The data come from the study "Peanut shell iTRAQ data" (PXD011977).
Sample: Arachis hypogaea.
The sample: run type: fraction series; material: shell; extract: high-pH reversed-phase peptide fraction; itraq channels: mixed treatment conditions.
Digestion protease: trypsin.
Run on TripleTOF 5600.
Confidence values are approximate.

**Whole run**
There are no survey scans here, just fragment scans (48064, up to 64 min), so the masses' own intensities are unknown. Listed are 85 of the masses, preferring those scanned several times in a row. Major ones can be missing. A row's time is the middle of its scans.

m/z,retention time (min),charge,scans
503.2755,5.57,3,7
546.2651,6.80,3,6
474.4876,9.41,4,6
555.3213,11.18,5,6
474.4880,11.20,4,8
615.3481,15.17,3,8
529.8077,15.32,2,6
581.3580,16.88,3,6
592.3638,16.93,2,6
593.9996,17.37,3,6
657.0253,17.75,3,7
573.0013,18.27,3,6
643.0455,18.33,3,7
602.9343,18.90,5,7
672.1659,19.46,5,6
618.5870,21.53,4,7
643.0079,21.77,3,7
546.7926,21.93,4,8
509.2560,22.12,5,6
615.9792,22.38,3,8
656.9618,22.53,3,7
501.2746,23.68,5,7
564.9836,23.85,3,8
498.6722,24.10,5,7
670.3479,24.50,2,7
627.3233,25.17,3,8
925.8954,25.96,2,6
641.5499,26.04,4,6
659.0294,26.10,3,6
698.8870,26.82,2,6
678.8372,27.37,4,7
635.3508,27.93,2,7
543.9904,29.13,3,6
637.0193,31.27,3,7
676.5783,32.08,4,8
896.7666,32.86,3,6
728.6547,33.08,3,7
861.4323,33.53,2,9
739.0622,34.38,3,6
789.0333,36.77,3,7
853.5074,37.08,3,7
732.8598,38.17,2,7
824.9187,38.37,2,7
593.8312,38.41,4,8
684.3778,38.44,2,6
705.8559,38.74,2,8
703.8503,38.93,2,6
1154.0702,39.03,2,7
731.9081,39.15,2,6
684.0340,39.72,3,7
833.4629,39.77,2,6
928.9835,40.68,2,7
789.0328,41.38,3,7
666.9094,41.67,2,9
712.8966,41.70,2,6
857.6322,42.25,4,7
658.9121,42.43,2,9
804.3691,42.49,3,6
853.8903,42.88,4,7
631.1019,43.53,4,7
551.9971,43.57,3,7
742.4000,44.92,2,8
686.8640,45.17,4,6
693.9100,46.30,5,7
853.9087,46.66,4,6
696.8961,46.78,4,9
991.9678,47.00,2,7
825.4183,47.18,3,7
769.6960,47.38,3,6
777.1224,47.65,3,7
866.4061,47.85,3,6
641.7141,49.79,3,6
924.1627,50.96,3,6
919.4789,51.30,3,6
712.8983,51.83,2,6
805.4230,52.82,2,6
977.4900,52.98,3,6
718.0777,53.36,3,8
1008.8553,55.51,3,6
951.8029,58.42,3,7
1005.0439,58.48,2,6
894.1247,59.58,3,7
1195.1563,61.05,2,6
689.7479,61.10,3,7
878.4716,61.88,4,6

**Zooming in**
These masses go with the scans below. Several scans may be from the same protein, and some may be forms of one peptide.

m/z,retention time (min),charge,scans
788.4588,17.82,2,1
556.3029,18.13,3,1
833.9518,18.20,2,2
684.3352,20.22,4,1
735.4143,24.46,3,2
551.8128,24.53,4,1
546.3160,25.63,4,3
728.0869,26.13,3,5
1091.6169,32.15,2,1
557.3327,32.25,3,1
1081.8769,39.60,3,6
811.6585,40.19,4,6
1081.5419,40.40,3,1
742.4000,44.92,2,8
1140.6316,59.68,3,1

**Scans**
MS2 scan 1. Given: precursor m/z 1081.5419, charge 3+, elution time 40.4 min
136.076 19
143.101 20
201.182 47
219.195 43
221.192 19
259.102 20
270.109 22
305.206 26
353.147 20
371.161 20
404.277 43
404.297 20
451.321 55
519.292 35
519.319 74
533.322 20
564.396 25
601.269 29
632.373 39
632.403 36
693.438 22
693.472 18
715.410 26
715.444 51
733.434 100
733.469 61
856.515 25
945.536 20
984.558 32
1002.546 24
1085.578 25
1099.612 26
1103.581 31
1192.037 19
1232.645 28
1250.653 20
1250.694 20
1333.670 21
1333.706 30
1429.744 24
Interpretation: [iTRAQ8plex]-VDLTPDGTFTFSASAGSADNQYELK[iTRAQ8plex] [99%]
Assigned peaks:
136.08,imm Y
270.11,internal-PDG
404.28,b1
451.32,y1
564.40,y2
632.40,b3
693.44,y3
733.43,b4
856.52,y4
945.54,b6
984.56,y5
1002.55,b7
1085.58,b8-18
1103.58,b8
1232.65,b9-18
1250.65,b9
1333.71,b10-18

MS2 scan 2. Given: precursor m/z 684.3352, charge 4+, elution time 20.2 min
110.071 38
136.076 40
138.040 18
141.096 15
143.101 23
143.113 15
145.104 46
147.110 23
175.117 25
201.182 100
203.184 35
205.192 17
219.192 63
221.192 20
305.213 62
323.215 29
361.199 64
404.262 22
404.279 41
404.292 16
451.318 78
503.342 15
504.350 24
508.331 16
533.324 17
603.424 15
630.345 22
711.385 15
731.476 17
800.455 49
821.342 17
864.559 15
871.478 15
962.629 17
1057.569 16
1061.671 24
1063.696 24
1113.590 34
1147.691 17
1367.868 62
Interpretation: [iTRAQ8plex]-SHTVAAQGGINAALGNM[Oxidation]TEDDWR [90%]
Assigned peaks:
110.07,imm H
175.12,y1
305.21,cleaved tag
361.20,y2
630.35,b3
800.46,b5
821.34,y6
871.48,b6
1113.59,b9

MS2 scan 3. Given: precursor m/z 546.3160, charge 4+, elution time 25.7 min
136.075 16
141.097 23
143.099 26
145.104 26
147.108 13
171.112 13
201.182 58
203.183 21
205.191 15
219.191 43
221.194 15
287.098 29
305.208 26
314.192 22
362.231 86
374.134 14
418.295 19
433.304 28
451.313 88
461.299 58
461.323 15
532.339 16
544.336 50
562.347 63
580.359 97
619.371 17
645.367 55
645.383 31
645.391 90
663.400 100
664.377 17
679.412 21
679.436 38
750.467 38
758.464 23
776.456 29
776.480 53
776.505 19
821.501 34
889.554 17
Interpretation: [iTRAQ8plex]-GVTTIIGGGDSVAAVEK[iTRAQ8plex] [99%]
Assigned peaks:
171.11,internal-IG
287.10,internal-GGGD
362.23,b1
433.30,a2
451.31,y1
461.30,b2
544.34,b3-18
562.35,b3
580.36,y2
645.39,b4-18
663.40,b4
679.44,y3
750.47,y4
758.46,b5-18
776.48,b5
821.50,y5
889.55,b6

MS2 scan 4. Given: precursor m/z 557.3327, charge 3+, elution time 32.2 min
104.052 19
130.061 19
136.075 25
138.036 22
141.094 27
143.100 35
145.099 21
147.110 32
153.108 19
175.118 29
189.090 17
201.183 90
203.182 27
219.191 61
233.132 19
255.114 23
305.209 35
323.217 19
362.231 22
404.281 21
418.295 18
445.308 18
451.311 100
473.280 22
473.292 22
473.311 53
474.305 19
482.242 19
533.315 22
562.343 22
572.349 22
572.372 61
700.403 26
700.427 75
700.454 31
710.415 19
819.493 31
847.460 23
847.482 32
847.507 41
Interpretation: [iTRAQ8plex]-PAVAGFLMQK[iTRAQ8plex] [99%]
Assigned peaks:
104.05,imm M
445.31,a2
451.31,y1
473.31,b2
562.34,y2-17
572.37,b3
700.43,b5
710.42,y3
847.51,b6

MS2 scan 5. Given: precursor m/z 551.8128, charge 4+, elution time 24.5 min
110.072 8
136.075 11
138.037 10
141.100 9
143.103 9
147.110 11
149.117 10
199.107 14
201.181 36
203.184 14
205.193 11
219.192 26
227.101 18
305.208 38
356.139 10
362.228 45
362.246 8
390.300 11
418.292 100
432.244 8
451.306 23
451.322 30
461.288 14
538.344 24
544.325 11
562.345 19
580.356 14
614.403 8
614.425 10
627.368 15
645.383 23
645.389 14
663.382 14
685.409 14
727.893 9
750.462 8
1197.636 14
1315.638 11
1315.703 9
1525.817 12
Interpretation: [iTRAQ8plex]-GVTTIIGGGDSVAAVEK[iTRAQ8plex] with a sodium ion in place of a proton (+21.982 Da); the site is not settled [40%]
Assigned peaks:
305.21,cleaved tag
362.23,b1
451.32,y1
562.35,b3
580.36,y2
645.39,b4-18
663.38,b4
750.46,y4
1197.64,b10
1525.82,b14

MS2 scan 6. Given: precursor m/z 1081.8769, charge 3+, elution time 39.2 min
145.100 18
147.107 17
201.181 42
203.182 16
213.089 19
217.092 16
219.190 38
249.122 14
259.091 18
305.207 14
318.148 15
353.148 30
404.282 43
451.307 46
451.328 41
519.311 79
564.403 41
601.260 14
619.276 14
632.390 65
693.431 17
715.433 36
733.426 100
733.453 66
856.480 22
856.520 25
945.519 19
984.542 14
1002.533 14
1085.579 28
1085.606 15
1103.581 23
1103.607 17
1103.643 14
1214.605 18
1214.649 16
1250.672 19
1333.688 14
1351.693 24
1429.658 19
Compared with scan 1, the neutral mass is about 1.01 Da heavier. Shared peaks include scan 1's b4, b6, b7, b8, b9, y2, y3 and y4.
Interpretation: [iTRAQ8plex]-VDLTPDGTFTFSASAGSADN[Deamidated]QYELK[iTRAQ8plex] [55%] or [iTRAQ8plex]-VDLTPDGTFTFSASAGSADNQYELK[iTRAQ8plex] via the M+1 peak [20%] or [iTRAQ8plex]-VDLTPDGTFTFSASAGSADNQ[Deamidated]YELK[iTRAQ8plex] [20%]
Assigned peaks, taking the likeliest candidate:
213.09,internal-PD
249.12,internal-TF
404.28,b1
519.31,b2
564.40,y2
632.39,b3
693.43,y3
715.43,b4-18
733.43,b4
856.52,y4
945.52,b6
984.54,b7-18
1002.53,b7
1085.58,b8-18
1103.58,b8
1214.61,y7
1250.67,b9
1333.69,b10-18
1351.69,b10

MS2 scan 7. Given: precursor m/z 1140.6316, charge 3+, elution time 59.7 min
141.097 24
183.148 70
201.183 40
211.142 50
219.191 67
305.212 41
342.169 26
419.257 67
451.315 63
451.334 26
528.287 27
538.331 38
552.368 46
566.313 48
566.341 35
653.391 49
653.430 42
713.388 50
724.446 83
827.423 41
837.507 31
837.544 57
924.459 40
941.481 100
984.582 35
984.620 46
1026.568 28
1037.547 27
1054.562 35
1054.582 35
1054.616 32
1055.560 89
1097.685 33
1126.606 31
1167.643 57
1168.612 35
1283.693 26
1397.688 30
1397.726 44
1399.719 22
Interpretation: [iTRAQ8plex]-NFFNNLLN[Deamidated]DLPILTGESNLFIATTK[iTRAQ8plex] via the M+1 peak [75%] or [iTRAQ8plex]-NFFNNLLNDLPILTGESN[Deamidated]LFIATTK[iTRAQ8plex] via the M+1 peak [10%] or [iTRAQ8plex]-NFFNNLLN[Deamidated]DLPILTGESN[Deamidated]LFIATTK[iTRAQ8plex] [5%]
The extra dalton could be deamidation or an isotope peak.
Assigned peaks, taking the likeliest candidate:
183.15,internal-LP-28
211.14,internal-LP
305.21,cleaved tag
419.26,b1
451.32,y1
538.33,a2
552.37,y2
566.31,b2
713.39,b3
724.45,y4
827.42,b4
837.54,y5
924.46,b5-17
941.48,b5
984.62,y6
1026.57,a6
1037.55,b6-17
1054.56,b6
1055.56,b6 isotope
1097.69,y7
1126.61,y18^2
1167.64,b7
1397.69,b9

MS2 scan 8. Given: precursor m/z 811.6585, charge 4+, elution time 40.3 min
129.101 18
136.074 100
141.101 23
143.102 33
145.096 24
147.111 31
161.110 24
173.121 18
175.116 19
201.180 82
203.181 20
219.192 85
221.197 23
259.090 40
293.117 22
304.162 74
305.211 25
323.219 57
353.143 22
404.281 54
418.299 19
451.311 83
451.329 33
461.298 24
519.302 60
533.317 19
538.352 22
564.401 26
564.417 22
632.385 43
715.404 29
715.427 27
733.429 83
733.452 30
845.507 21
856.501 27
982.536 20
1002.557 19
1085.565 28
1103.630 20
Interpretation: [iTRAQ8plex]-VDLTPDGTFTFSASAGSADNQYELK[iTRAQ8plex] via the M+1 peak [40%] or [iTRAQ8plex]-VDLTPDGTFTFSASAGSADN[Deamidated]QYELK[iTRAQ8plex] [30%] or [iTRAQ8plex]-VDLTPDGTFTFSASAGSADNQ[Deamidated]YELK[iTRAQ8plex] [10%]
Assigned peaks, taking the likeliest candidate:
136.07,imm Y
305.21,cleaved tag
404.28,b1
451.31,y1
519.30,b2
564.40,y2
632.39,b3
715.43,b4-18
733.43,b4
856.50,y4
1002.56,b7
1085.57,b8-18

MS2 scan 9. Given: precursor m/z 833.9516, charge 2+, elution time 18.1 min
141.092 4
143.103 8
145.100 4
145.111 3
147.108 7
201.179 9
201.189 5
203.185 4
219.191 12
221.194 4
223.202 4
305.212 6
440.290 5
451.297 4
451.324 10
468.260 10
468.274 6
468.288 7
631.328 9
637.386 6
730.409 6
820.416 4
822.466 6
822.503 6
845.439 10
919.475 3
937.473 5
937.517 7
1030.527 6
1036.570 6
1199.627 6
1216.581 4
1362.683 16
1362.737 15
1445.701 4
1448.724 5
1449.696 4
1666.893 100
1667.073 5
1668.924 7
Interpretation: [iTRAQ8plex]-YYVDGQWK[iTRAQ8plex] [99%]
Assigned peaks:
305.21,cleaved tag
440.29,a1
451.32,y1
468.27,b1
631.33,b2
637.39,y2
730.41,b3
822.47,y4
845.44,b4
937.52,y5
1030.53,b6
1036.57,y6
1199.63,y7
1216.58,b7
1666.89,precursor

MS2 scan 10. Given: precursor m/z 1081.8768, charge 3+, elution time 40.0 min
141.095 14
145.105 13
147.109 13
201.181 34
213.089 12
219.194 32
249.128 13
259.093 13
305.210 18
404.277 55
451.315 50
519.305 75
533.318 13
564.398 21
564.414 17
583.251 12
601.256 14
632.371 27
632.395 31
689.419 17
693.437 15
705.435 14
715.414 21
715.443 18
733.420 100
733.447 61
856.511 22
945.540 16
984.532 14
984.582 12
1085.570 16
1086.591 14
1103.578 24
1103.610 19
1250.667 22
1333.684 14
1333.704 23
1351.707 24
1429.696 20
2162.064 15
Interpretation: [iTRAQ8plex]-VDLTPDGTFTFSASAGSADN[Deamidated]QYELK[iTRAQ8plex] [50%] or [iTRAQ8plex]-VDLTPDGTFTFSASAGSADNQ[Deamidated]YELK[iTRAQ8plex] [25%] or [iTRAQ8plex]-VDLTPDGTFTFSASAGSADNQYELK[iTRAQ8plex] via the M+1 peak [20%]
Assigned peaks, taking the likeliest candidate:
305.21,cleaved tag
404.28,b1
451.32,y1
519.31,b2
564.40,y2
632.40,b3
693.44,y3
715.44,b4-18
733.45,b4
856.51,y4
984.53,b7-18
984.58,y5
1085.57,b8-18
1103.58,b8
1250.67,b9
1333.70,b10-18
1351.71,b10
1429.70,y10

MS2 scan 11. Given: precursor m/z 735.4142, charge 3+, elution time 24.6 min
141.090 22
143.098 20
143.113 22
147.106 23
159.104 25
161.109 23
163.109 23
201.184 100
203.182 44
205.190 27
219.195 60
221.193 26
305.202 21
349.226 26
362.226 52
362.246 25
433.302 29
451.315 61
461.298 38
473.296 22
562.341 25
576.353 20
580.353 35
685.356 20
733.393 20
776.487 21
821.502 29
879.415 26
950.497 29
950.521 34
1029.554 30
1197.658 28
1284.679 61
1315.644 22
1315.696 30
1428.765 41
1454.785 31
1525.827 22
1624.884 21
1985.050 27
Against scan 3, this peptide measures about 21.99 Da heavier. The peaks in common include scan 3's b2, b3, b5, y1, y2 and y5.
Interpretation: [iTRAQ8plex]-GVTTIIGGGDSVAAVEK[iTRAQ8plex] plus a sodium ion in place of a proton (+21.982 Da), site not determined [90%]
Assigned peaks:
433.30,a2
451.32,y1
461.30,b2
562.34,b3
580.35,y2
776.49,b5
821.50,y5
1197.66,b10
1284.68,b11
1315.70,y11
1428.77,y12
1454.79,b13
1525.83,b14
1624.88,b15

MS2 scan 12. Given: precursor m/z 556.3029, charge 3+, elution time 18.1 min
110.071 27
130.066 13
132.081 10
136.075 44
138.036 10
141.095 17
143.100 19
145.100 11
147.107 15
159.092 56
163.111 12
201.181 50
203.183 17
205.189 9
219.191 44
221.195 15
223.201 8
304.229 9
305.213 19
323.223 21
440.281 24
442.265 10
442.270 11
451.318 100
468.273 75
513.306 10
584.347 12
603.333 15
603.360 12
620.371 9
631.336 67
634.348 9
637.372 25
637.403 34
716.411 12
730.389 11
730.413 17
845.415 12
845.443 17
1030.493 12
The same neutral mass as scan 9, at another charge and at about the same time. Shared peaks include scan 9's b1, b2, b3, b4 and y1.
Interpretation: [iTRAQ8plex]-YYVDGQWK[iTRAQ8plex] [99%]
Assigned peaks:
136.08,imm Y
159.09,imm W
305.21,cleaved tag
440.28,a1
451.32,y1
468.27,b1
603.33,a2
620.37,y2-17
631.34,b2
637.40,y2
730.41,b3
845.44,b4

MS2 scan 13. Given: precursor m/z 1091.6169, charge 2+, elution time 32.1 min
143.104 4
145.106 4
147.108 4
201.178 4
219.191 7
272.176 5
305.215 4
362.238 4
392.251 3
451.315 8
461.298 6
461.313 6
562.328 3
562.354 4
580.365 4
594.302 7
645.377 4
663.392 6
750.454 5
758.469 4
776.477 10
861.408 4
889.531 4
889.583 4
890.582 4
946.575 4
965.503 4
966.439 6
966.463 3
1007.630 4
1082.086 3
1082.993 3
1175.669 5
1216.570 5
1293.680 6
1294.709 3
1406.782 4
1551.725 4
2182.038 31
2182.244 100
The same neutral mass as scan 3, in a different charge state, but 6 min later. Shared peaks include that scan's b1, b2, b3, b4, b5, y1, y2 and y4.
Interpretation: [iTRAQ8plex]-GVTTIIGGGDSVAAVEK[iTRAQ8plex] [90%]
Assigned peaks:
362.24,b1
451.32,y1
461.30,b2
562.35,b3
580.37,y2
645.38,b4-18
663.39,b4
750.45,y4
758.47,b5-18
776.48,b5
889.58,b6
946.58,b7
1175.67,b10
1293.68,y11
1406.78,y12
2182.24,precursor

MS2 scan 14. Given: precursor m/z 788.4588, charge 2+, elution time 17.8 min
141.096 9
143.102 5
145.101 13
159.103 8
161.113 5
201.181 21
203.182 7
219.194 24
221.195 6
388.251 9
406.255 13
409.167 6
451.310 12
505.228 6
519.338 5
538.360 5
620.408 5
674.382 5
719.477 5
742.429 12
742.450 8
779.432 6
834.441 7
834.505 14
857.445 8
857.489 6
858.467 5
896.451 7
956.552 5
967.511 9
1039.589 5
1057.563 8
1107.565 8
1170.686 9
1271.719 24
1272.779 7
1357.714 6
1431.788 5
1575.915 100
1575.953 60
Interpretation: [iTRAQ8plex]-TLTVN[Deamidated]GFSK[iTRAQ8plex] [80%]
Assigned peaks:
406.26,b1
451.31,y1
519.34,b2
538.36,y2
742.45,y4
956.55,y6
1039.59,y7-18
1057.56,y7
1170.69,y8
1575.92,precursor

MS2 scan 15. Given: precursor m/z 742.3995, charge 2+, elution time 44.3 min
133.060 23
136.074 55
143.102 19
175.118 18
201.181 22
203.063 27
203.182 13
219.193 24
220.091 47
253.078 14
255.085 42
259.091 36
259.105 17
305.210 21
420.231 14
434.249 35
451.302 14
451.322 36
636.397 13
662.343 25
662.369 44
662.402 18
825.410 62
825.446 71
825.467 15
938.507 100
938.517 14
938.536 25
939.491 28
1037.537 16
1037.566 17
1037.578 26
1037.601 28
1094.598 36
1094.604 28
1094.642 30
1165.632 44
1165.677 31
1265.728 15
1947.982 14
Interpretation: [iTRAQ8plex]-ELDYLVGAVSN [99%]
Assigned peaks:
133.06,y1
136.07,imm Y
203.06,y2-17
220.09,y2
305.21,cleaved tag
434.25,b1
662.37,b3
825.45,b4
938.52,b5
1037.58,b6
1094.60,b7
1165.63,b8

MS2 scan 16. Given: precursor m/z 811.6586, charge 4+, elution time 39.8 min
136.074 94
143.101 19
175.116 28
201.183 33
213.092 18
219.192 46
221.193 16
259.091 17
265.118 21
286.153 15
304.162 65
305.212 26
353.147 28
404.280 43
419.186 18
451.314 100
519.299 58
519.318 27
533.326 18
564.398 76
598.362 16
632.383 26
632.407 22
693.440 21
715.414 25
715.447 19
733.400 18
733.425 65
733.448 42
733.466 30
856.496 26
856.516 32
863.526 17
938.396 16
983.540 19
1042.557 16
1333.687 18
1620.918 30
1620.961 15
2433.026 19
Interpretation: [iTRAQ8plex]-VDLTPDGTFTFSASAGSADNQYELK[iTRAQ8plex] via the M+1 peak [40%] or [iTRAQ8plex]-VDLTPDGTFTFSASAGSADN[Deamidated]QYELK[iTRAQ8plex] [30%] or [iTRAQ8plex]-VDLTPDGTFTFSASAGSADNQ[Deamidated]YELK[iTRAQ8plex] [10%]
Assigned peaks, taking the likeliest candidate:
136.07,imm Y
305.21,cleaved tag
404.28,b1
451.31,y1
519.30,b2
564.40,y2
632.38,b3
693.44,y3
715.41,b4-18
733.45,b4
856.52,y4
1333.69,b10-18

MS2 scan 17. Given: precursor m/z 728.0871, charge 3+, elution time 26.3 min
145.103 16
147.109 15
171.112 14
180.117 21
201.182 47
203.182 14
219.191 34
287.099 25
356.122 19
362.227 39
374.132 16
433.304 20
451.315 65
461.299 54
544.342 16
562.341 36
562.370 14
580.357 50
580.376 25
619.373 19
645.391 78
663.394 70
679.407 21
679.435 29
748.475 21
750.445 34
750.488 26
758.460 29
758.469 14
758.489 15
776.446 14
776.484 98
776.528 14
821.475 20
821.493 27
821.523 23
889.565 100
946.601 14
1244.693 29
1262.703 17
The same neutral mass as scan 3, in a different charge state. Shared peaks include that scan's b3, b4, b5, b6, y1, y2, y3 and y5.
Interpretation: [iTRAQ8plex]-GVTTIIGGGDSVAAVEK[iTRAQ8plex] [99%]
Assigned peaks:
171.11,internal-IG
287.10,internal-GGGD
362.23,b1
433.30,a2
451.32,y1
461.30,b2
544.34,b3-18
562.34,b3
580.36,y2
645.39,b4-18
663.39,b4
679.44,y3
758.47,b5-18
776.48,b5
821.49,y5
889.57,b6
946.60,b7
1244.69,b11-18
1262.70,b11

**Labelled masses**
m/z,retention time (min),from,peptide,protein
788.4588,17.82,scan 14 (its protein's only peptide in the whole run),[iTRAQ8plex]-TLTVN[Deamidated]GFSK[iTRAQ8plex] (uncertain),"Bifunctional aspartate aminotransferase and glutamate/aspartate-prephenate aminotransferase (A0A444ZXS5), if the peptide is right (rests on one peptide)"
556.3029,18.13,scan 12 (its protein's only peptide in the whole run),[iTRAQ8plex]-YYVDGQWK[iTRAQ8plex],NADP-dependent glyceraldehyde-3-phosphate dehydrogenase (A0A445CWK8) (rests on one peptide)
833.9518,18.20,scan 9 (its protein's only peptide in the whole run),[iTRAQ8plex]-YYVDGQWK[iTRAQ8plex],NADP-dependent glyceraldehyde-3-phosphate dehydrogenase (A0A445CWK8) (rests on one peptide)
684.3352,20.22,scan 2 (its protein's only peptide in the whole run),[iTRAQ8plex]-SHTVAAQGGINAALGNM[Oxidation]TEDDWR,"Succinate dehydrogenase [ubiquinone] flavoprotein subunit, mitochondrial (A0A444WS55) (rests on one peptide)"
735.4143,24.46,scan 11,"[iTRAQ8plex]-GVTTIIGGGDSVAAVEK[iTRAQ8plex], carrying a sodium ion in place of a proton (+21.982 Da) at an undetermined site",Phosphoglycerate kinase (A0A444Y0J8)
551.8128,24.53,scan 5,[iTRAQ8plex]-GVTTIIGGGDSVAAVEK[iTRAQ8plex] with a sodium ion in place of a proton (+21.982 Da) (unlocalised) (only a guess),"Phosphoglycerate kinase (A0A444Y0J8), if the peptide is right"
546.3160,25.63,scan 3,[iTRAQ8plex]-GVTTIIGGGDSVAAVEK[iTRAQ8plex],Phosphoglycerate kinase (A0A444Y0J8)
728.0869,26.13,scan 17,[iTRAQ8plex]-GVTTIIGGGDSVAAVEK[iTRAQ8plex],Phosphoglycerate kinase (A0A444Y0J8)
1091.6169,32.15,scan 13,[iTRAQ8plex]-GVTTIIGGGDSVAAVEK[iTRAQ8plex],Phosphoglycerate kinase (A0A444Y0J8)
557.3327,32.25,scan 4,[iTRAQ8plex]-PAVAGFLMQK[iTRAQ8plex],Phosphoglycerate kinase (A0A444Y0J8)
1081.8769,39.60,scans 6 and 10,[iTRAQ8plex]-VDLTPDGTFTFSASAGSADN[Deamidated]QYELK[iTRAQ8plex] (modification uncertain),Co-chaperone protein p23 (A0A445CMF2)
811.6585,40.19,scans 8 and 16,[iTRAQ8plex]-VDLTPDGTFTFSASAGSADNQYELK[iTRAQ8plex] via the M+1 peak (modification uncertain),Co-chaperone protein p23 (A0A445CMF2)
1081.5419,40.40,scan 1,[iTRAQ8plex]-VDLTPDGTFTFSASAGSADNQYELK[iTRAQ8plex],Co-chaperone protein p23 (A0A445CMF2)
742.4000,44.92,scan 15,[iTRAQ8plex]-ELDYLVGAVSN,Phosphoglycerate kinase (A0A444Y0J8)
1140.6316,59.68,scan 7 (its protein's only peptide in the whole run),[iTRAQ8plex]-NFFNNLLN[Deamidated]DLPILTGESNLFIATTK[iTRAQ8plex] via the M+1 peak (uncertain),Activator of Hsp90 ATPase AHSA1-like N-terminal domain-containing protein (A0A444YH54) (rests on one peptide)

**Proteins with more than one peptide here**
- Scans 3, 4, 11, 13, 15 and 17: 3 peptides of Phosphoglycerate kinase (Ahy_B08g090732, A0A444Y0J8). These scans cover residues 169-189 and 377-393 of its 428 residues. Scan 5 may belong here too.